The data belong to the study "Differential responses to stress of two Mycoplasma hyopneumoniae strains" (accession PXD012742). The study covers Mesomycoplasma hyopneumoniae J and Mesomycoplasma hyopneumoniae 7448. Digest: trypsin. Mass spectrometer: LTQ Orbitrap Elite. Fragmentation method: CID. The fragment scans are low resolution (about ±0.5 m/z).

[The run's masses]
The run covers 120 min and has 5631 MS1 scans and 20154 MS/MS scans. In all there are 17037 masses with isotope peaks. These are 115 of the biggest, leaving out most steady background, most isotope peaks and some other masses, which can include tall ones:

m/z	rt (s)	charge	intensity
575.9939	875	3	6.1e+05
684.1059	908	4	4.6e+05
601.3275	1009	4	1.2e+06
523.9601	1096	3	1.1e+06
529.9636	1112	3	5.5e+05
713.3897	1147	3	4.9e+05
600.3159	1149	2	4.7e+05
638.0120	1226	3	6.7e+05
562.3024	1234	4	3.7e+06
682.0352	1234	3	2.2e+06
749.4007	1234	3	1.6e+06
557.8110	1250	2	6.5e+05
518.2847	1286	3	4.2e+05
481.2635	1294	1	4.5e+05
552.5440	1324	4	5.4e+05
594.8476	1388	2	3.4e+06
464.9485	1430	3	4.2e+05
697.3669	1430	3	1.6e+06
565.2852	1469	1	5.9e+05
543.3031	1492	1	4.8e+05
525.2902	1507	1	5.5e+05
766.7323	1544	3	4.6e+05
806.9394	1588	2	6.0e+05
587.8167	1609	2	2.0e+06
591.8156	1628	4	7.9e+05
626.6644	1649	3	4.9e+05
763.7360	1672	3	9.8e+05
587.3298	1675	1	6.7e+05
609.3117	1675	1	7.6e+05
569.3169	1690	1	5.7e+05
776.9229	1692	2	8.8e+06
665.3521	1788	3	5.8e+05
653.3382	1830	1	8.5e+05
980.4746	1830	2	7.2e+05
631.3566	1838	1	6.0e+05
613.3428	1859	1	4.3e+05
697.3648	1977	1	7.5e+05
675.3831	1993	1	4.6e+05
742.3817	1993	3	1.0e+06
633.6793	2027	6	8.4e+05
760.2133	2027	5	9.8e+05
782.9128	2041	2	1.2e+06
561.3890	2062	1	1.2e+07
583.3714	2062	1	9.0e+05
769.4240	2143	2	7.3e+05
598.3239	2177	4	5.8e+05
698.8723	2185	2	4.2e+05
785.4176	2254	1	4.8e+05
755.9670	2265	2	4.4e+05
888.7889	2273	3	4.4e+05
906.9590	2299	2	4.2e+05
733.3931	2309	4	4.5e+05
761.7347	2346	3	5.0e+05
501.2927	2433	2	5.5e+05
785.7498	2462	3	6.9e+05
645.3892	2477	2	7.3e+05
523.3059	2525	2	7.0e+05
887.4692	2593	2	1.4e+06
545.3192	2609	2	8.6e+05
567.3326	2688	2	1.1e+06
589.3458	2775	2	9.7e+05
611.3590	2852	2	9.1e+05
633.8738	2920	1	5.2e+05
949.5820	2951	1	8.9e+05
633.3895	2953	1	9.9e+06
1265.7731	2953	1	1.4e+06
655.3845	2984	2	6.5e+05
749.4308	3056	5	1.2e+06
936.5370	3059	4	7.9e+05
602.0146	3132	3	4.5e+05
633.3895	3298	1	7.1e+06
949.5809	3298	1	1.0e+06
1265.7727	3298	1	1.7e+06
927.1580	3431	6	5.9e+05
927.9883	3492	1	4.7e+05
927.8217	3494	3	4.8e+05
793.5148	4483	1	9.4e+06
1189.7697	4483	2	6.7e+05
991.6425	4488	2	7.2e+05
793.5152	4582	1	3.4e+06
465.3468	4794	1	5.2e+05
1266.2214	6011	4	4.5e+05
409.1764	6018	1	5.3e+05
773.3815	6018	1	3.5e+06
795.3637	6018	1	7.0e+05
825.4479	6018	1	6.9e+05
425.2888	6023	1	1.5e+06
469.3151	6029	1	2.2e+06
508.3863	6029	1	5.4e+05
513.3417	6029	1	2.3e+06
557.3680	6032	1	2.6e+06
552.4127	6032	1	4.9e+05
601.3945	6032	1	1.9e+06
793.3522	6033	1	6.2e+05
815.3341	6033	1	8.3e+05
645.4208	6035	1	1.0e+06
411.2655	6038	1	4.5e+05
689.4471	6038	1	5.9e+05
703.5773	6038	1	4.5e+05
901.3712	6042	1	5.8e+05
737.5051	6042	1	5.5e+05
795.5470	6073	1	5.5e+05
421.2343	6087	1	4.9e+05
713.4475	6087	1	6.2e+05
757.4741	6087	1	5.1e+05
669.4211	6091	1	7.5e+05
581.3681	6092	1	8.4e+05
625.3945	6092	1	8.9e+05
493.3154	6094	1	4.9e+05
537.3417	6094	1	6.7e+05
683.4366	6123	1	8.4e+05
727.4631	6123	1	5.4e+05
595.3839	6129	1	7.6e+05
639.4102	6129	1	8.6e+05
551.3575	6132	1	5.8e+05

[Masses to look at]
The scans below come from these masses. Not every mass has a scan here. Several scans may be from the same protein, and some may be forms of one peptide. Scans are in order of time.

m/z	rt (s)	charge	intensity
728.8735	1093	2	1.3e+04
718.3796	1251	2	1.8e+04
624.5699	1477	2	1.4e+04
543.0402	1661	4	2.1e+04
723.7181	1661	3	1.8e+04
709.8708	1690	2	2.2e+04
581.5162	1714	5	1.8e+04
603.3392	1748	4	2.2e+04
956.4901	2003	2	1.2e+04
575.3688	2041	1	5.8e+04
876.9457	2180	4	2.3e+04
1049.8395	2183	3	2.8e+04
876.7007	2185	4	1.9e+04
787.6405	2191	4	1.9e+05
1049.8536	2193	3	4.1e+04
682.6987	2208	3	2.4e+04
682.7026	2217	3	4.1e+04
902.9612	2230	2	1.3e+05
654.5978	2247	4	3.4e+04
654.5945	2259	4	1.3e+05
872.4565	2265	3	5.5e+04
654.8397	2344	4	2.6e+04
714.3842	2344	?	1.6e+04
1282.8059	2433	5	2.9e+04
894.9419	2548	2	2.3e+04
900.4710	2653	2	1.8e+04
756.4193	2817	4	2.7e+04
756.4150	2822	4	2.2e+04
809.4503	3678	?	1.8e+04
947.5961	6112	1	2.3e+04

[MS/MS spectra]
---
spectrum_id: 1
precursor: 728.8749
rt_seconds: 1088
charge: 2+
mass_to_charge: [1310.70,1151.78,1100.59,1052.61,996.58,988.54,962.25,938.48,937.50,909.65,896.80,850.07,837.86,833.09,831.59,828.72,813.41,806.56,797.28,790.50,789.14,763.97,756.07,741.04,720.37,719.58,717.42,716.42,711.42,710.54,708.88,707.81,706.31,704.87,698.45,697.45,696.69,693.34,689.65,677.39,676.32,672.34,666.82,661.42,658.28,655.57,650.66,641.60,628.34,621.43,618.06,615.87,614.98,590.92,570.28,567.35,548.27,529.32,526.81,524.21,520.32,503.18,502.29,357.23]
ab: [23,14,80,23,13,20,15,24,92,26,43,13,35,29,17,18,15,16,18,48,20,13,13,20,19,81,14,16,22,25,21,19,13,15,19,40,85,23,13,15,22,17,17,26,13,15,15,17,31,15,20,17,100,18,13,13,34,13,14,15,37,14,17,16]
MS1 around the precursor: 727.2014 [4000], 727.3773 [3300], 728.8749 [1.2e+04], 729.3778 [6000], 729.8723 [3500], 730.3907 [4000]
Peptide call: LDKYFELSQGEK
Assignment confidence: firm, 99%
From: P76 membrane protein (MHP7448_0497, Q4A7M6)
Peak assignments: 614.98 (y(10)++); 937.50 (y(8)); 719.58 (p-H2O++); 1100.59 (y(9)); 790.50 (y(7)); 520.32 (b(4)); 548.27 (y(5)); 909.65 (b(7)); 661.42 (y(6)); 938.48 (y(8) isotope); 1310.70 (b(11)); 672.34 (y(11)++); 502.29 (b(4)-H2O); 357.23 (b(3)); 996.58 (b(8))

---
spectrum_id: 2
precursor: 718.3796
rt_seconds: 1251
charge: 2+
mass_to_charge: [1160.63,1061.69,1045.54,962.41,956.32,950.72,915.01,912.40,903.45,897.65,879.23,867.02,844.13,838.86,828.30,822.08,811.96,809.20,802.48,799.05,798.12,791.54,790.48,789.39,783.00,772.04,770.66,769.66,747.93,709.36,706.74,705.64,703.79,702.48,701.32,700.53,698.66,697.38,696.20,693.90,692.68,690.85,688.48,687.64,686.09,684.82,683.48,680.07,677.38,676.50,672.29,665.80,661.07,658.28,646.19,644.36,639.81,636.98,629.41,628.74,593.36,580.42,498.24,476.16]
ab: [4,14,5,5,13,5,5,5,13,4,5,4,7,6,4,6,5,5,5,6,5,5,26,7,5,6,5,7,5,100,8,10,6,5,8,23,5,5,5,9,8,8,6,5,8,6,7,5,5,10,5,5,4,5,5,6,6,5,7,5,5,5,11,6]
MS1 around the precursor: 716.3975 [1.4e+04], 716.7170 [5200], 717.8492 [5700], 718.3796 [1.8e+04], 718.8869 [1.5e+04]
Peptide call: QFVSAINSINNTK
Assignment confidence: firm, 99%
From: P76 membrane protein (MHP7448_0497, Q4A7M6)
Peak assignments: 709.36 (p-H2O++); 790.48 (y(7)); 1061.69 (y(10)); 903.45 (y(8)); 676.50 (y(6)); 629.41 (b(6)-NH3); 476.16 (y(4)); 677.38 (y(6) isotope); 791.54 (y(7) isotope)

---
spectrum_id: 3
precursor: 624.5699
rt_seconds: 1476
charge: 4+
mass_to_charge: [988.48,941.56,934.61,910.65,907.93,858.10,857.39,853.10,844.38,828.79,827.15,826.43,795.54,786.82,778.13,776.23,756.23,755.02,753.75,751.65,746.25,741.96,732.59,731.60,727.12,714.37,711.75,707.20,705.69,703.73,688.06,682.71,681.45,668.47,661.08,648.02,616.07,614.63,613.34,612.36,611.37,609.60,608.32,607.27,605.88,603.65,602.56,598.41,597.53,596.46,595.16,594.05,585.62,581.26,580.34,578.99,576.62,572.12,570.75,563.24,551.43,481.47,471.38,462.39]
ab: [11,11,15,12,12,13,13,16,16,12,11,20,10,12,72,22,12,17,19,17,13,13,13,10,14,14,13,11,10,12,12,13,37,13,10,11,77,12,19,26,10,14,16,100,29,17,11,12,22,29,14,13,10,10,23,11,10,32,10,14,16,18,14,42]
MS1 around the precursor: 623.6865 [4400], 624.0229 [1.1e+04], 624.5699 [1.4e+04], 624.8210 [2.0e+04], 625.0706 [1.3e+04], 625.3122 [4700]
Peptide call: LKSSLVYDYQKNDPYTFQASK
Assignment confidence: good, 95%
From: P76 membrane protein (MHP7448_0497, Q4A7M6)
Peak assignments: 778.13 (b(13)++); 681.45 (y(6)); 580.34 (y(5)); 826.43 (b(14)++ or y(7)-H2O); 853.10 (y(14)++); 844.38 (y(7)); 934.61 (y(15)++); 907.93 (b(15)++); 941.56 (y(8)); 795.54 (y(13)++); 581.26 (y(5) isotope)

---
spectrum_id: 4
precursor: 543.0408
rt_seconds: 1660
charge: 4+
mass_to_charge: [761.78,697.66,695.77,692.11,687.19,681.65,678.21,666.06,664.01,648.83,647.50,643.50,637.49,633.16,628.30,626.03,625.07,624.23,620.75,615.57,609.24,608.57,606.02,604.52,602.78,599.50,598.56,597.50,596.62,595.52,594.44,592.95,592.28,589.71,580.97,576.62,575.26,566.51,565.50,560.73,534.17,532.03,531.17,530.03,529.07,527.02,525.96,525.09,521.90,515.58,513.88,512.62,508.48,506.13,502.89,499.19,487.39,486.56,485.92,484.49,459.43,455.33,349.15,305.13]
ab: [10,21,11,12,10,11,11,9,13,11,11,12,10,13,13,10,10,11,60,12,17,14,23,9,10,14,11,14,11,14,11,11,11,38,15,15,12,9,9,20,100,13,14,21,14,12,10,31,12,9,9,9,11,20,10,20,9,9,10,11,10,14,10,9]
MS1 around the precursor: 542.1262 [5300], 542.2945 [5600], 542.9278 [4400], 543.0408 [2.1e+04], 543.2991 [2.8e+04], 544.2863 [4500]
Peptide call: VHKLFDNLPLSEESSQGLR
Assignment confidence: firm, 98%
From: P76 membrane protein (MHP7448_0497, Q4A7M6)
Peak assignments: 589.71 (b(10)++); 697.66 (b(12)++); 633.16 (b(11)++)

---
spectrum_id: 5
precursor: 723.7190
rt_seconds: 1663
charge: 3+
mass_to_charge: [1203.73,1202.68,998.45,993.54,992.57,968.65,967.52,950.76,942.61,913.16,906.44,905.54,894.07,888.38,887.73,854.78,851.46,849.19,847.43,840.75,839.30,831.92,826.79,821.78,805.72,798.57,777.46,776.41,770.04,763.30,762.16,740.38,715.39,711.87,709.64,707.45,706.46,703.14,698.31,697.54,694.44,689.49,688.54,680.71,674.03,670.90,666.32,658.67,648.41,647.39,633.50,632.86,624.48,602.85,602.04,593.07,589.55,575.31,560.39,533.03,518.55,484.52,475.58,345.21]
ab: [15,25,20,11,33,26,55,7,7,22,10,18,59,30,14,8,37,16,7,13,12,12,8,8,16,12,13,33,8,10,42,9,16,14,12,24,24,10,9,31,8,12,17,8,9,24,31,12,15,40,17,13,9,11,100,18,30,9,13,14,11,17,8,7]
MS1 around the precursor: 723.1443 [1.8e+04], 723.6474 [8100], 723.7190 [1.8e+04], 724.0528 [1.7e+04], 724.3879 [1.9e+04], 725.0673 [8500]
Same neutral mass as scan 4, in a different charge state and at about the same time. The peaks in common include that scan's b(10)++, b(11)++ and b(12)++.
Peptide call: VHKLFDNLPLSEESSQGLR
Assignment confidence: firm, 99%
From: P76 membrane protein (MHP7448_0497, Q4A7M6)
Peak assignments: 602.04 (y(11)++); 762.16 (b(13)++); 647.39 (y(6)); 776.41 (y(7)); 992.57 (y(9)); 697.54 (b(12)++); 589.55 (b(10)++); 1202.68 (y(11)); 706.46 (y(13)-H2O++); 913.16 (b(16)++); 905.54 (y(8)); 688.54 (b(12)-H2O++); 484.52 (b(8)++); 715.39 (y(13)++); 849.19 (b(15)++); 805.72 (b(14)++); 1203.73 (y(11) isotope); 648.41 (y(6) isotope); 533.03 (b(9)++); 632.86 (b(11)++); 777.46 (y(7) isotope); 560.39 (y(5)); 658.67 (y(12)++); 993.54 (y(9) isotope); 906.44 (y(8) isotope); 740.38 (b(6)); 345.21 (y(3))

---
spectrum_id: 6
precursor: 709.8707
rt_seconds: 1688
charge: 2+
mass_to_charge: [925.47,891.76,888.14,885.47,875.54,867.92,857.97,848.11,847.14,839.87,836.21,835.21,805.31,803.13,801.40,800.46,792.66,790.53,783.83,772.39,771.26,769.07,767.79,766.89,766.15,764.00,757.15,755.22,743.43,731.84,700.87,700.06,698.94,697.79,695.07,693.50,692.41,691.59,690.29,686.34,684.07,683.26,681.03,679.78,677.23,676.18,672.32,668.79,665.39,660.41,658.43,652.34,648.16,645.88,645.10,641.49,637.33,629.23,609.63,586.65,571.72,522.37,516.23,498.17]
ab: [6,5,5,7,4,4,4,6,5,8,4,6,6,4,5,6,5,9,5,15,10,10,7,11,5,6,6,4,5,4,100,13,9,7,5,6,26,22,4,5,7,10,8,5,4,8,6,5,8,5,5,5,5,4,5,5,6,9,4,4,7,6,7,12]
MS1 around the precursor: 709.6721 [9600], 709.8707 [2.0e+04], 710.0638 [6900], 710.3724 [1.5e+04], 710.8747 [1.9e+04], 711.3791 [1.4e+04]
Peptide call: (pyro)-QFVSAINSINNTK
Assignment confidence: good, 90%
From: P76 membrane protein (MHP7448_0497, Q4A7M6)
Peak assignments: 700.87 (p-H2O++); 772.39 (y(7)-H2O); 498.17 (b(5)-H2O); 629.23 (b(6)); 790.53 (y(7)); 516.23 (b(5)); 885.47 (y(8)-H2O); 925.47 (b(9)-H2O); 743.43 (b(7))

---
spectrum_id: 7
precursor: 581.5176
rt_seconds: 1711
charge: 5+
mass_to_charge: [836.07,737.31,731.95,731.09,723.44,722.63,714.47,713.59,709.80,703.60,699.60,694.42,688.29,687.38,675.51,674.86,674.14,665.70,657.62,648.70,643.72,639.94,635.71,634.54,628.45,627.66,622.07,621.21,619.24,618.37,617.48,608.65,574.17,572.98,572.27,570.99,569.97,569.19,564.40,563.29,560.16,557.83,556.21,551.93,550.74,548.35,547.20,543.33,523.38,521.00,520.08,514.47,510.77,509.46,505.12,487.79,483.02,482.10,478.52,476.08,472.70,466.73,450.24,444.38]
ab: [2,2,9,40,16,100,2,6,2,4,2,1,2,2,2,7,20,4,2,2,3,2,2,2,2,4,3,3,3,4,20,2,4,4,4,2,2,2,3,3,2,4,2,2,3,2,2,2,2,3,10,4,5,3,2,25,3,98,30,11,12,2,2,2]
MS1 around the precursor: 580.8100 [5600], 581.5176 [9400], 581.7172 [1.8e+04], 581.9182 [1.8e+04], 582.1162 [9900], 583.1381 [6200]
Peptide call: SSYRVHKLFDNLPLSEESSQGLRLK
Assignment confidence: good, 90%
From: P76 membrane protein (MHP7448_0497, Q4A7M6)
Peak assignments: 722.63 (y(13)++); 482.10 (y(13)+++); 731.09 (b(12)++); 487.79 (b(12)+++); 617.48 (b(10)++ or y(11)++); 674.14 (y(12)++); 476.08 (b(4)-H2O or y(13)-H2O+++); 520.08 (b(13)+++ or y(14)+++)

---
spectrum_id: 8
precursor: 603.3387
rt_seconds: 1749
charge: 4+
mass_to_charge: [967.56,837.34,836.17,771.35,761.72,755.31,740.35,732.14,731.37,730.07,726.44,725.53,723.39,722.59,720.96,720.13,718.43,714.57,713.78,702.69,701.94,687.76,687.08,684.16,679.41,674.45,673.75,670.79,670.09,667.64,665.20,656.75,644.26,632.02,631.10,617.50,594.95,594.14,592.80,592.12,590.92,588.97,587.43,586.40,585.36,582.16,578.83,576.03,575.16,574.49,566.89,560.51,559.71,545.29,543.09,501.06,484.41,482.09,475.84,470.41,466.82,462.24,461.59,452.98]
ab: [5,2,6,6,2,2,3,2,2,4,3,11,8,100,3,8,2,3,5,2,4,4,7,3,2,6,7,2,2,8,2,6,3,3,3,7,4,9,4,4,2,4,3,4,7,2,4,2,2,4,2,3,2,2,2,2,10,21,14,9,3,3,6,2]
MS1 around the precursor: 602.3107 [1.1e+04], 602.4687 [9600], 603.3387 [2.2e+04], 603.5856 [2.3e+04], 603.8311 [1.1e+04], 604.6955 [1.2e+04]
Against scan 5, this peptide measures about 241.19 Da heavier. The peaks in common include scan 5's b(6) and b(8)++. Shifted by that mass, divided by the ion's charge: scan 5's y(11)++ to 722.59 (y(13)++ here).
Peptide call: VHKLFDNLPLSEESSQGLRLK
Assignment confidence: firm, 99%
From: P76 membrane protein (MHP7448_0497, Q4A7M6)
Peak assignments: 722.59 (y(13)++); 482.09 (y(13)+++); 725.53 (y(19)+++); 484.41 (b(8)++); 967.56 (b(8)); 740.35 (b(6))

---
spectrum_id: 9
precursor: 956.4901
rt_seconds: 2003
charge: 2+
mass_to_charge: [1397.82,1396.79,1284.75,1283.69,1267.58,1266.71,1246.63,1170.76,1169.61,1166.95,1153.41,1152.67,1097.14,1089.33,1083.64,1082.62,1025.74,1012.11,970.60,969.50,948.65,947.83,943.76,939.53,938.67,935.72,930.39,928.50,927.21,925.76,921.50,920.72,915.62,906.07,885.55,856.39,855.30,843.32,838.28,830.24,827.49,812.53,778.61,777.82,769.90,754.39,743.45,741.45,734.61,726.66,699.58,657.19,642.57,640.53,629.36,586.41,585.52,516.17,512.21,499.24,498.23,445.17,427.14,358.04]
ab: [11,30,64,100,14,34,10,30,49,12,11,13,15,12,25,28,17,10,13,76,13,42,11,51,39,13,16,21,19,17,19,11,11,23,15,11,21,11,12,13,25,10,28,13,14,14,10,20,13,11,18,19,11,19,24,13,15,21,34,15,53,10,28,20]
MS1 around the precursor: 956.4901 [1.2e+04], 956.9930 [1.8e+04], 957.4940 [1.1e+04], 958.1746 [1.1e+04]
Against scan 6, this peptide measures about 493.24 Da heavier. The peaks in common include that scan's b(5), b(6) and b(7). Shifted by that mass: scan 6's y(7) to 1283.69 (y(11) here).
Peptide call: (pyro)-QFVSAINSINNTKSSYR
Assignment confidence: firm, 99%
From: P76 membrane protein (MHP7448_0497, Q4A7M6)
Peak assignments: 1283.69 (y(11)); 969.50 (y(8)); 1284.75 (y(11) isotope); 498.23 (b(5)-H2O); 1169.61 (y(10)); 947.83 (p-H2O++); 512.21 (y(4)); 1396.79 (y(12)); 1170.76 (y(10) isotope); 1082.62 (y(9)); 427.14 (b(4)-H2O); 827.49 (y(15)++); 629.36 (b(6)); 516.17 (b(5)); 741.45 (y(6)); 585.52 (y(10)++); 970.60 (y(8) isotope); 734.61 (y(13)++); 642.57 (y(11)++); 1397.82 (y(12) isotope); 445.17 (b(4)); 743.45 (b(7))

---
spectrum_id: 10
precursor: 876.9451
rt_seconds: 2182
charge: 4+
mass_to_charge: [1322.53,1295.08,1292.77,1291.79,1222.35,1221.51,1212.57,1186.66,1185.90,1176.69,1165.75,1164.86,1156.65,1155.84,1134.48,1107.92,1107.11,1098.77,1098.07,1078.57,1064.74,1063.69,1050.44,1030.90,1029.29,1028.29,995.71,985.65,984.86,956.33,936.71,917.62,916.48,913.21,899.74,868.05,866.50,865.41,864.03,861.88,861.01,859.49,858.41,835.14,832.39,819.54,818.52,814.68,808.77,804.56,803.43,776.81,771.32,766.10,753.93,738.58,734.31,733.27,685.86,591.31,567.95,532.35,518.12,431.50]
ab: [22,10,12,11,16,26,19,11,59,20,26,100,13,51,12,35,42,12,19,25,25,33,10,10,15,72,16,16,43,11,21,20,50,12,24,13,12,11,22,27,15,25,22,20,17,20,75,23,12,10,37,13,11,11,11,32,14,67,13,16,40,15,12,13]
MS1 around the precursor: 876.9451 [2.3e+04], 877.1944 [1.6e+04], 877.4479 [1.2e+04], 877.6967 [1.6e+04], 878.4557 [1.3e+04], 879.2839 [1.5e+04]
Peptide call: SLRYAPDIFLDGTSGLEYKQ(deam)DTGDKPYLQGR
Assignment confidence: tentative, 60%
Not ruled out: SLRYAPDIFLDGTSGLEYKQDTGDKPYLQGR isolated at M+1 (speculative, 30%)
From: P76 membrane protein (MHP7448_0497, Q4A7M6)
Peak assignments, taking the likeliest candidate: 1164.86 (y(21)++); 1028.29 (y(18)++); 733.27 (y(6)); 1185.90 (b(21)++); 916.48 (b(8)); 984.86 (y(17)++); 567.95 (y(10)++); 803.43 (b(7)); 1063.69 (b(9)); 1221.51 (y(22)++); 1064.74 (b(9) isotope); 864.03 (y(23)+++); 1322.53 (b(24)++); 1176.69 (b(10)); 917.62 (b(8) isotope); 591.31 (b(5)); 532.35 (b(9)++); 734.31 (y(6) isotope); 431.50 (y(7)++); 1134.48 (y(10)); 753.93 (y(13)++); 1291.79 (b(11)); 1295.08 (y(23)++); 804.56 (b(7) isotope); 1050.44 (y(28)+++)

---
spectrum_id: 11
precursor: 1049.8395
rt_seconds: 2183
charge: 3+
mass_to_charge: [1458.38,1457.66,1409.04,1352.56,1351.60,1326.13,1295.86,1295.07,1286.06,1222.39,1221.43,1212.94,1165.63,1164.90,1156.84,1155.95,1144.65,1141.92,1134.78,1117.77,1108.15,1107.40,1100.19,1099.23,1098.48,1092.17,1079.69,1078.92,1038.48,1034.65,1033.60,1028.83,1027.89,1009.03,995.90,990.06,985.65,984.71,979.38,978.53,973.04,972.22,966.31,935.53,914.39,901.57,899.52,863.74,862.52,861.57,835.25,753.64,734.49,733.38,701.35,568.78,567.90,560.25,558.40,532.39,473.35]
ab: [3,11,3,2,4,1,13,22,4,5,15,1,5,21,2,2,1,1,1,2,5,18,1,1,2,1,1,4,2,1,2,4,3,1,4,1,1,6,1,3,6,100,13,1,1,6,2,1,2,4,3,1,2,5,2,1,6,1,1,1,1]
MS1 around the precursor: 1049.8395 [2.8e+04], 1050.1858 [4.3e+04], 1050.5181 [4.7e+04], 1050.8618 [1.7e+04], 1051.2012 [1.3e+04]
Peptide call: YAPDIFLDGTSGLEYKQDTGDKPYLQGR
Assignment confidence: good, 90%
From: P76 membrane protein (MHP7448_0497, Q4A7M6)
Peak assignments: 972.22 (y(26)+++); 1295.07 (y(23)++); 1164.90 (y(21)++); 1107.40 (y(20)++); 1221.43 (y(22)++); 1457.66 (y(26)++); 984.71 (y(17)++); 567.90 (y(10)++); 733.38 (y(6)); 1078.92 (y(19)++); 861.57 (y(7)); 835.25 (y(14)++); 1027.89 (y(18)++); 1409.04 (y(25)++); 862.52 (y(7) isotope); 734.49 (y(6) isotope)

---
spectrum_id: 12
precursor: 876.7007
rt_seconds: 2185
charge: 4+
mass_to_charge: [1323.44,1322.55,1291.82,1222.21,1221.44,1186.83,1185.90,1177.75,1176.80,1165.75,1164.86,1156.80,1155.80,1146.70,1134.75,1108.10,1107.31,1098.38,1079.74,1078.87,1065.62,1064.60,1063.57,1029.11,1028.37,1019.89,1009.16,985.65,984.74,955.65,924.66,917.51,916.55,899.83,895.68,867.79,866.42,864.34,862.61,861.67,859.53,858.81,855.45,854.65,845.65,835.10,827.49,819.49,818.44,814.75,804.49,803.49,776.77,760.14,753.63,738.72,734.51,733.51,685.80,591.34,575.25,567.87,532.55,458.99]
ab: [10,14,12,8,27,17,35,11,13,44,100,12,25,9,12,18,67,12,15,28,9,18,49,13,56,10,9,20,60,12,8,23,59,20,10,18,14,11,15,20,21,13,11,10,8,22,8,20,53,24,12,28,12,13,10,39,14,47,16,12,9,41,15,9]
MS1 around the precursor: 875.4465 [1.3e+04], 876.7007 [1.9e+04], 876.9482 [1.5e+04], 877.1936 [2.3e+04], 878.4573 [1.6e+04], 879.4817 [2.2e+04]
Against scan 11, the neutral mass is about 356.28 Da heavier. Recurring here: scan 11's y(10)++, y(14)++, y(17)++, y(18)++, y(19)++, y(20)++, y(21)++ and y(22)++.
Peptide call: SLRYAPDIFLDGTSGLEYKQDTGDKPYLQGR
Assignment confidence: firm, 99%
From: P76 membrane protein (MHP7448_0497, Q4A7M6)
Peak assignments: 1164.86 (y(21)++); 1107.31 (y(20)++); 984.74 (y(17)++); 916.55 (b(8)); 1028.37 (y(18)++); 1063.57 (b(9)); 733.51 (y(6)); 567.87 (y(10)++); 738.72 (y(20)+++); 1185.90 (b(21)++); 803.49 (b(7)); 1078.87 (y(19)++); 1221.44 (y(22)++); 917.51 (b(8) isotope); 835.10 (y(14)++); 899.83 (y(15)++); 861.67 (y(7)); 1064.60 (b(9) isotope); 532.55 (b(9)++); 734.51 (y(6) isotope); 1322.55 (b(24)++); 1176.80 (b(10) or b(21)-H2O++); 591.34 (b(5)); 804.49 (b(7) isotope); 1291.82 (b(11)); 1134.75 (y(10)); 753.63 (y(13)++); 458.99 (b(8)++)

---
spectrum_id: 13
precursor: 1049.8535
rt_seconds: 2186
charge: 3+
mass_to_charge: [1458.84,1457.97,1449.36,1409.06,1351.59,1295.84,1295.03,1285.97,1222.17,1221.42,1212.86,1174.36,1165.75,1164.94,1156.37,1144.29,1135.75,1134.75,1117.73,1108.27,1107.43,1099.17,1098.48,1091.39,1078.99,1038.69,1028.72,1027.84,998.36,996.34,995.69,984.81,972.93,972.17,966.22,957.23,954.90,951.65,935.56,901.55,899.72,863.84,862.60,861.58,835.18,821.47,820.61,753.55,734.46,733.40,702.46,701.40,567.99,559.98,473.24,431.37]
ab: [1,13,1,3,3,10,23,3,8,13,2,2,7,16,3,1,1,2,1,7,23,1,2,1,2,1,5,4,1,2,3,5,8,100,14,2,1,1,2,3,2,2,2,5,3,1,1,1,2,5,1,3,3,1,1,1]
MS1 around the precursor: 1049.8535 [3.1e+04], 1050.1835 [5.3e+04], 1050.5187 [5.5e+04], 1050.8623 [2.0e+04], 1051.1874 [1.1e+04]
Same precursor as scan 11 and at about the same time. The peaks in common include that scan's y(18)++, y(19)++, y(20)++, y(21)++, y(22)++, y(23)++, y(25)++ and y(26)+++.
Peptide call: YAPDIFLDGTSGLEYKQDTGDKPYLQGR
Assignment confidence: firm, 99%
From: P76 membrane protein (MHP7448_0497, Q4A7M6)
Peak assignments: 972.17 (y(26)+++); 1107.43 (y(20)++); 1295.03 (y(23)++); 1164.94 (y(21)++); 966.22 (y(26)-H2O+++ or y(26)-NH3+++); 1221.42 (y(22)++); 861.58 (y(7)); 984.81 (y(17)++); 733.40 (y(6)); 1027.84 (y(18)++); 1351.59 (y(24)++); 835.18 (y(14)++); 567.99 (y(10)++); 995.69 (y(27)+++); 1409.06 (y(25)++); 1078.99 (y(19)++); 862.60 (y(7) isotope); 734.46 (y(6) isotope)

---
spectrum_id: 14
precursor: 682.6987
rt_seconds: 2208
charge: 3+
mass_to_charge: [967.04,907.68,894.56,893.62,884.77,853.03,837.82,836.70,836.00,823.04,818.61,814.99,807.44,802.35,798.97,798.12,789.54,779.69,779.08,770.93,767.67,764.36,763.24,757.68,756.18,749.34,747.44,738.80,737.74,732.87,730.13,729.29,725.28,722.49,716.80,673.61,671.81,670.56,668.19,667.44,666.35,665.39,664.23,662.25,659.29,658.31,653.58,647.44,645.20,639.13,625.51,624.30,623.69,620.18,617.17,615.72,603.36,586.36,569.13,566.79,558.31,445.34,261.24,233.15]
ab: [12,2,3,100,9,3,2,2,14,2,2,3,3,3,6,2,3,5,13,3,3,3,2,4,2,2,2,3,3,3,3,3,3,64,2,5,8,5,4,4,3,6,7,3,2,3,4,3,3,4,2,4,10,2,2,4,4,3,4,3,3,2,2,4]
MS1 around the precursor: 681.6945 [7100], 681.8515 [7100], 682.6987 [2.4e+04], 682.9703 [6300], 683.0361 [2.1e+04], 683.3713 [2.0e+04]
Peptide call: LFDNLPLSEESSQGLRLK
Assignment confidence: firm, 99%
From: P76 membrane protein (MHP7448_0497, Q4A7M6)
Peak assignments: 893.62 (y(16)++); 722.49 (y(13)++); 836.00 (y(15)++); 779.08 (y(14)++); 967.04 (y(17)++); 623.69 (b(11)++); 603.36 (b(5)); 233.15 (a(2)); 261.24 (b(2))

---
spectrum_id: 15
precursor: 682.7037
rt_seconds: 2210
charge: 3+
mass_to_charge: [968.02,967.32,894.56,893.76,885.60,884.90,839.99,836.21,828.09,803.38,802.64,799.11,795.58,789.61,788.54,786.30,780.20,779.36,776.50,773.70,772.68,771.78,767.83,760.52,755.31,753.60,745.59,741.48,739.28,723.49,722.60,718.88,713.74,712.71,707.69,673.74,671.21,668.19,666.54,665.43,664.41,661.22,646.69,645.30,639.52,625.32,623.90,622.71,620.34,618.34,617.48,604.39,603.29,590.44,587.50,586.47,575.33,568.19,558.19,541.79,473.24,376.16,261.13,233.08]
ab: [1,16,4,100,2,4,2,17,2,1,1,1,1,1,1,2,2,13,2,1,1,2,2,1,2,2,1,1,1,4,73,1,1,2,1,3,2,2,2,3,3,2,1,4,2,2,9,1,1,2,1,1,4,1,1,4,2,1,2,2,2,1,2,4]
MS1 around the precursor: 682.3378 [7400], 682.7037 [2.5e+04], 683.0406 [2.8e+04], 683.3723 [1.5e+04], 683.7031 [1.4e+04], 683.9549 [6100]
The same precursor as scan 14 and at about the same time. Recurring here: scan 14's b(5), y(13)++, y(14)++, y(15)++, y(16)++ and y(17)++.
Peptide call: LFDNLPLSEESSQGLRLK
Assignment confidence: firm, 99%
From: P76 membrane protein (MHP7448_0497, Q4A7M6)
Peak assignments: 893.76 (y(16)++); 722.60 (y(13)++); 836.21 (y(15)++); 967.32 (y(17)++); 779.36 (y(14)++); 586.47 (y(5)); 645.30 (y(17)+++); 233.08 (a(2)); 603.29 (b(5)); 673.74 (y(12)++); 473.24 (b(4)-NH3); 575.33 (a(5)); 604.39 (b(5) isotope); 587.50 (y(5) isotope)

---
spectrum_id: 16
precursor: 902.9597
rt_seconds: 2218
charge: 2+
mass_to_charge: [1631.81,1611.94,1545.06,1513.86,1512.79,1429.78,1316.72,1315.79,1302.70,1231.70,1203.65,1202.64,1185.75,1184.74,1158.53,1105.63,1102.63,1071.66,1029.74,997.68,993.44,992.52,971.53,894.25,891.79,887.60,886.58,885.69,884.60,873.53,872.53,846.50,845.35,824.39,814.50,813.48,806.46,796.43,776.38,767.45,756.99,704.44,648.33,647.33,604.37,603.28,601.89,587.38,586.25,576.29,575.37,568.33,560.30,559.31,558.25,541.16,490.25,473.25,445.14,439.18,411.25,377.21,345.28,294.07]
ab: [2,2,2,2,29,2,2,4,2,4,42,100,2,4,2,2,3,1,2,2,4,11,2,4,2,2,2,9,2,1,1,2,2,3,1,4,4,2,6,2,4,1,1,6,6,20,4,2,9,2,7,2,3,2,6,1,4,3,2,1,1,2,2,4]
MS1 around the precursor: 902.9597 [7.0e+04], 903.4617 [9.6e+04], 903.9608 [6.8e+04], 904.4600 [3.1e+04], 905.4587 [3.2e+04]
Relative to scan 15, the neutral mass is about 241.18 Da lighter. The peaks in common include that scan's b(5). Moved by the same mass, divided by the ion's charge: that scan's y(5) to 345.28 (y(3) here), y(13)++ to 601.89 (y(11)++ here).
Peptide call: LFDNLPLSEESSQGLR
Assignment confidence: firm, 99%
From: P76 membrane protein (MHP7448_0497, Q4A7M6)
Peak assignments: 1202.64 (y(11)); 1203.65 (y(11) isotope); 603.28 (b(5)); 992.52 (y(9)); 586.25 (b(5)-NH3); 575.37 (a(5)); 776.38 (y(7)); 647.33 (y(6)); 604.37 (b(5) isotope); 993.44 (y(9) isotope); 490.25 (b(4)); 813.48 (b(7)); 1315.79 (y(12)); 601.89 (y(11)++); 1184.74 (y(11)-H2O); 560.30 (y(5)); 1429.78 (y(13)); 1185.75 (y(11)-H2O isotope); 345.28 (y(3)); 1105.63 (y(10)); 796.43 (b(7)-NH3); 1316.72 (y(12) isotope); 587.38 (b(5)-NH3 isotope); 814.50 (b(7) isotope); 648.33 (y(6) isotope)

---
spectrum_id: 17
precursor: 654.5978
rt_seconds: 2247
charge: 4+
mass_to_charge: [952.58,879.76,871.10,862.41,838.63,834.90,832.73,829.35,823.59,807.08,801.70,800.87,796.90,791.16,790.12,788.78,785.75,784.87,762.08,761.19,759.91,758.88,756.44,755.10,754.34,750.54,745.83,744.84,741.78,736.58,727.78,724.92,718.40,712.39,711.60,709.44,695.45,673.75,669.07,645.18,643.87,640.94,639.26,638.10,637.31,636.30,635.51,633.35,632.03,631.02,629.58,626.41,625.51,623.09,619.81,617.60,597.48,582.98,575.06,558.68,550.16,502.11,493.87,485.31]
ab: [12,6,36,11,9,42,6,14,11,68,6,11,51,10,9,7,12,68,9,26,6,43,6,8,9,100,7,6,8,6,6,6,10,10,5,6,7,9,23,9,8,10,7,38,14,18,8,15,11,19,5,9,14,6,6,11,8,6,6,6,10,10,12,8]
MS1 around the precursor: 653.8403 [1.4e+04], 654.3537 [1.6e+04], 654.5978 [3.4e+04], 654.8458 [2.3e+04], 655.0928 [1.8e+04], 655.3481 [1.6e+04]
Peptide call: INKNNQYQIYSTDIDKIFAQAK
Assignment confidence: firm, 99%
From: P76 membrane protein (MHP7448_0497, Q4A7M6)
Peak assignments: 750.54 (y(13)++); 807.08 (y(14)++); 796.90 (y(20)+++); 834.90 (y(21)+++); 871.10 (y(15)++); 669.07 (y(12)++); 625.51 (y(11)++); 952.58 (y(16)++); 712.39 (b(6))

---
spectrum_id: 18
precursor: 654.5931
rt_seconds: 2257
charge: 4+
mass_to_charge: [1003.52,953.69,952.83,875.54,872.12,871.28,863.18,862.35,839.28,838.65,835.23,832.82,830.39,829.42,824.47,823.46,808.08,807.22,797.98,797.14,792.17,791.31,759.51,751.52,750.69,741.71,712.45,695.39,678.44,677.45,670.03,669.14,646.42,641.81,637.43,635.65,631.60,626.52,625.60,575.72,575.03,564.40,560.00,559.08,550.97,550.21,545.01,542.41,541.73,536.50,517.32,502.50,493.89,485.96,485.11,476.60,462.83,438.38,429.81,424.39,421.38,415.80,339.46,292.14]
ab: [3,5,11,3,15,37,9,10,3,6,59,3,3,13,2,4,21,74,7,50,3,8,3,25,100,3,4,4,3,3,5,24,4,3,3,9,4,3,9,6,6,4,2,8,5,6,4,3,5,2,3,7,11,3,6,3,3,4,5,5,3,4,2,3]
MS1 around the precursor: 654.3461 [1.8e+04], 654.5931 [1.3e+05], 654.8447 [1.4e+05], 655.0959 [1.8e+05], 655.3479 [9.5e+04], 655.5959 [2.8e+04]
The same precursor as scan 17 and at about the same time. Recurring here: scan 17's y(11)++, y(12)++, y(13)++, y(14)++, y(15)++, y(16)++, y(20)+++ and y(21)+++.
Peptide call: INKNNQYQIYSTDIDKIFAQAK
Assignment confidence: firm, 99%
From: P76 membrane protein (MHP7448_0497, Q4A7M6)
Peak assignments: 750.69 (y(13)++); 807.22 (y(14)++); 835.23 (y(21)+++); 797.14 (y(20)+++); 871.28 (y(15)++); 669.14 (y(12)++); 952.83 (y(16)++); 862.35 (y(15)-H2O++ or y(15)-NH3++); 625.60 (y(11)++); 635.65 (y(16)+++); 559.08 (b(9)++); 712.45 (b(6)); 564.40 (y(5)); 695.39 (b(6)-NH3); 875.54 (b(7)); 677.45 (y(6)); 1003.52 (b(8))

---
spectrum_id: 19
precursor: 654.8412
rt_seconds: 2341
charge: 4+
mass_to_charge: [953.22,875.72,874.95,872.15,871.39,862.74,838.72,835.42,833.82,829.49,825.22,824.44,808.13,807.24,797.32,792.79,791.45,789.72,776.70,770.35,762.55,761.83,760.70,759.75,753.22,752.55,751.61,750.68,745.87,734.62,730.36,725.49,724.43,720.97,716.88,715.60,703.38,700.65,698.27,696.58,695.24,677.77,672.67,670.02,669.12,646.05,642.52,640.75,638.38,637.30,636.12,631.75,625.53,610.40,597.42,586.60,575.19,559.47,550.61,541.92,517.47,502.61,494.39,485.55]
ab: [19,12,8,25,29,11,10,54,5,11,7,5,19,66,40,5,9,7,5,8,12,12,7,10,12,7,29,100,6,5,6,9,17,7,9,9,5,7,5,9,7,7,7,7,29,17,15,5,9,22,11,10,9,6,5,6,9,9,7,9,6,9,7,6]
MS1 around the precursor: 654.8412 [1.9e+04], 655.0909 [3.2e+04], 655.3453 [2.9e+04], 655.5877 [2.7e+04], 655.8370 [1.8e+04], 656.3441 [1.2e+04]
Against scan 17, this peptide measures about 0.97 Da heavier. Shared peaks include that scan's y(11)++, y(12)++, y(13)++, y(14)++, y(15)++ and y(20)+++.
Peptide call: INKNNQYQ(deam)IYSTDIDKIFAQAK
Assignment confidence: tentative, 60%
Not ruled out: INKNNQYQIYSTDIDKIFAQ(deam)AK (speculative, 15%)
From: P76 membrane protein (MHP7448_0497, Q4A7M6), if the peptide is right
Peak assignments, taking the likeliest candidate: 750.68 (y(13)++); 807.24 (y(14)++); 835.42 (y(21)+++); 797.32 (y(20)+++); 871.39 (y(15)++); 669.12 (y(12)++); 953.22 (y(16)++); 625.53 (y(11)++); 559.47 (b(9)++)

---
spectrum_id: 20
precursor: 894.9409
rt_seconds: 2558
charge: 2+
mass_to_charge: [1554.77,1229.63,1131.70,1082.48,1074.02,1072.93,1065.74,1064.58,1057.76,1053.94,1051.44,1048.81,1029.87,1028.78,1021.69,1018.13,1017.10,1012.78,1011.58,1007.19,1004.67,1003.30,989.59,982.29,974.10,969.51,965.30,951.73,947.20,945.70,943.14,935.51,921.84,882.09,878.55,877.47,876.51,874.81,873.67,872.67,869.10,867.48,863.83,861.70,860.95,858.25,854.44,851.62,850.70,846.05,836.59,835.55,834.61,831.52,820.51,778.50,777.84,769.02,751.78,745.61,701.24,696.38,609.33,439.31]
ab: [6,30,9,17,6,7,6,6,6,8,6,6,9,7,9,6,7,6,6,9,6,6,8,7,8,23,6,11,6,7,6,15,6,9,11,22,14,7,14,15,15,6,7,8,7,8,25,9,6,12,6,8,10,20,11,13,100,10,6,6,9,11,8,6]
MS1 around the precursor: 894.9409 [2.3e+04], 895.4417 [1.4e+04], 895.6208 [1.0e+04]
Peptide call: YAPDIFLDGTSGLEYK
Assignment confidence: firm, 99%
From: P76 membrane protein (MHP7448_0497, Q4A7M6)
Peak assignments: 777.84 (y(14)++); 1229.63 (y(11)); 854.44 (y(8)); 969.51 (y(9)); 1082.48 (y(10)); 935.51 (b(8)); 696.38 (y(6)); 820.51 (b(7)); 769.02 (y(14)-H2O++); 609.33 (y(5)); 1064.58 (y(10)-H2O); 1554.77 (y(14)); 439.31 (y(3))

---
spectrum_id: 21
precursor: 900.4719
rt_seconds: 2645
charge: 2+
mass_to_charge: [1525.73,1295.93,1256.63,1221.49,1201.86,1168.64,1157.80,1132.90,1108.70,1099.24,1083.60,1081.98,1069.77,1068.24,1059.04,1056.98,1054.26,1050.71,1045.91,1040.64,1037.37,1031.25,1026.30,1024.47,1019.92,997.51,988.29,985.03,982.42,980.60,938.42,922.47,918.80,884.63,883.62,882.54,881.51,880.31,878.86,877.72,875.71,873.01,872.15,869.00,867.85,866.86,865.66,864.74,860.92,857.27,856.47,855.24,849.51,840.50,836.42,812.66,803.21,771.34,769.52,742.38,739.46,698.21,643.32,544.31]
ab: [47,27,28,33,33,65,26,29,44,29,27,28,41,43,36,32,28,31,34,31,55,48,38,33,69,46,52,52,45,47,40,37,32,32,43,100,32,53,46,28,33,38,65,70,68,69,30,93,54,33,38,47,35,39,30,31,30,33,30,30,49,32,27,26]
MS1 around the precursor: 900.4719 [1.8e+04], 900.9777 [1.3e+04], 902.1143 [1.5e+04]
Peptide call: YLDIFETFKVGPDQK
Assignment confidence: good, 90%
From: P76 membrane protein (MHP7448_0497, Q4A7M6)
Peak assignments: 882.54 (b(7)); 1525.73 (b(13)); 883.62 (b(7) isotope); 771.34 (y(7)); 918.80 (y(8)); 1256.63 (b(10)); 1295.93 (y(11) or b(11)-H2O); 643.32 (y(6)); 544.31 (y(5)); 1157.80 (b(9))

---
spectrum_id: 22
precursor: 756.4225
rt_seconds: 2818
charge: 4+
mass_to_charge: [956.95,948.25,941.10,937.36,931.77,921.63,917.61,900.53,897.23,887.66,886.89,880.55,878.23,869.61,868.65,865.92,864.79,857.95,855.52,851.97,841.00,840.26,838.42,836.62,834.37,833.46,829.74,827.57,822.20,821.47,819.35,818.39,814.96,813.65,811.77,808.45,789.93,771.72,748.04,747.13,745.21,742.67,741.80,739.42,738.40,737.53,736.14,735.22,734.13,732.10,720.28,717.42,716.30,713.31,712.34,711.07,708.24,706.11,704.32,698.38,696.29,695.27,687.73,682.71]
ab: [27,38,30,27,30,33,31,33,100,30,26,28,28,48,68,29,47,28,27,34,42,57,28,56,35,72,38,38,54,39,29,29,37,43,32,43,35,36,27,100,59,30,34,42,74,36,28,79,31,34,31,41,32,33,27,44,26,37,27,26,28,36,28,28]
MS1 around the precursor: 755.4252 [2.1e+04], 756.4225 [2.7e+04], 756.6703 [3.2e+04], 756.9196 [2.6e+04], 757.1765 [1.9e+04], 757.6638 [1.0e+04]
Peptide call: VLDKENIQVAASLFQLHGISATNIALEK
Assignment confidence: good, 90%
From: P76 membrane protein (MHP7448_0497, Q4A7M6)
Peak assignments: 821.47 (y(15)++); 921.63 (y(17)++); 878.23 (y(16)++); 956.95 (y(18)++)

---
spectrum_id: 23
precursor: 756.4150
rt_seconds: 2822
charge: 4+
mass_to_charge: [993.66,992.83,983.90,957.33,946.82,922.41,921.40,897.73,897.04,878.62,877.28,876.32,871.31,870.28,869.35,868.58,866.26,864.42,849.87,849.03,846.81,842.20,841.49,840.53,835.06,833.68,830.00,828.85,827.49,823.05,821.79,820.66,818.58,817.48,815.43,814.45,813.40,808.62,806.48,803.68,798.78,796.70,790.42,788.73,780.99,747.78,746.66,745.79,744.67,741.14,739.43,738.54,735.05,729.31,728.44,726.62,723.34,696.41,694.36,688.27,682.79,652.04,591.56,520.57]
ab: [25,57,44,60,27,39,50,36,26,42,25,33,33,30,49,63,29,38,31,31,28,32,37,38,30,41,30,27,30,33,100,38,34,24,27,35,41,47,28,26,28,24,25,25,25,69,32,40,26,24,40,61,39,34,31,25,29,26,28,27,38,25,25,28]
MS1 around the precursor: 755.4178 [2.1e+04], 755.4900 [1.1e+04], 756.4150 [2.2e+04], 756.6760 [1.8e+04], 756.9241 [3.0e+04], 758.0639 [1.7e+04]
The same precursor as scan 22 and at about the same time. Shared peaks include that scan's y(15)++, y(17)++ and y(18)++.
Peptide call: VLDKENIQVAASLFQLHGISATNIALEK
Assignment confidence: good, 90%
From: P76 membrane protein (MHP7448_0497, Q4A7M6)
Peak assignments: 821.79 (y(15)++); 747.78 (y(14)++); 957.33 (y(18)++); 992.83 (y(19)++); 921.40 (y(17)++); 520.57 (b(9)++); 591.56 (b(11)++)

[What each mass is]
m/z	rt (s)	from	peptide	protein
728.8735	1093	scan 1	LDKYFELSQGEK	P76 membrane protein (Q4A7M6)
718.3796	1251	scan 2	QFVSAINSINNTK	P76 membrane protein (Q4A7M6)
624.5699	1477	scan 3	LKSSLVYDYQKNDPYTFQASK	P76 membrane protein (Q4A7M6)
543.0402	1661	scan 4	VHKLFDNLPLSEESSQGLR	P76 membrane protein (Q4A7M6)
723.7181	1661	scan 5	VHKLFDNLPLSEESSQGLR	P76 membrane protein (Q4A7M6)
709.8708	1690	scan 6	(pyro)-QFVSAINSINNTK	P76 membrane protein (Q4A7M6)
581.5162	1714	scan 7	SSYRVHKLFDNLPLSEESSQGLRLK	P76 membrane protein (Q4A7M6)
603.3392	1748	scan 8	VHKLFDNLPLSEESSQGLRLK	P76 membrane protein (Q4A7M6)
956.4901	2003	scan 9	(pyro)-QFVSAINSINNTKSSYR	P76 membrane protein (Q4A7M6)
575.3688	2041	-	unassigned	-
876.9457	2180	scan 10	SLRYAPDIFLDGTSGLEYKQ(deam)DTGDKPYLQGR (uncertain)	P76 membrane protein (Q4A7M6)
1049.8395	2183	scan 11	YAPDIFLDGTSGLEYKQDTGDKPYLQGR	P76 membrane protein (Q4A7M6)
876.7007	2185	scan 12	SLRYAPDIFLDGTSGLEYKQDTGDKPYLQGR	P76 membrane protein (Q4A7M6)
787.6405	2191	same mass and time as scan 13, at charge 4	YAPDIFLDGTSGLEYKQDTGDKPYLQGR	P76 membrane protein (Q4A7M6)
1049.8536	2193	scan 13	YAPDIFLDGTSGLEYKQDTGDKPYLQGR	P76 membrane protein (Q4A7M6)
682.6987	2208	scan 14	LFDNLPLSEESSQGLRLK	P76 membrane protein (Q4A7M6)
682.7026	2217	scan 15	LFDNLPLSEESSQGLRLK	P76 membrane protein (Q4A7M6)
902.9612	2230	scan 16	LFDNLPLSEESSQGLR	P76 membrane protein (Q4A7M6)
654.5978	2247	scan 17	INKNNQYQIYSTDIDKIFAQAK	P76 membrane protein (Q4A7M6)
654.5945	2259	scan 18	INKNNQYQIYSTDIDKIFAQAK	P76 membrane protein (Q4A7M6)
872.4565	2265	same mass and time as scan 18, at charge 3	INKNNQYQIYSTDIDKIFAQAK	P76 membrane protein (Q4A7M6)
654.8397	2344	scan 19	INKNNQYQ(deam)IYSTDIDKIFAQAK (uncertain)	P76 membrane protein (Q4A7M6), if the peptide is right
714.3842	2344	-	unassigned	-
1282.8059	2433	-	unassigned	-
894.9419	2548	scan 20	YAPDIFLDGTSGLEYK	P76 membrane protein (Q4A7M6)
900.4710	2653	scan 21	YLDIFETFKVGPDQK	P76 membrane protein (Q4A7M6)
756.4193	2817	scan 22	VLDKENIQVAASLFQLHGISATNIALEK	P76 membrane protein (Q4A7M6)
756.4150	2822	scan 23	VLDKENIQVAASLFQLHGISATNIALEK	P76 membrane protein (Q4A7M6)
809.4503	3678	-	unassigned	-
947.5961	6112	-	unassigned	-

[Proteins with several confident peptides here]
- Scans 1, 2, 3, 4, 5, 6, 7, 8, 9, 10, 11, 12, 13, 14, 15, 16, 17, 18, 20, 21, 22 and 23: 15 peptides of P76 membrane protein (MHP7448_0497, Q4A7M6). These scans cover residues 797-830, 1004-1018 and 1038-1153 of its 1420 residues. Scan 19 may belong here too.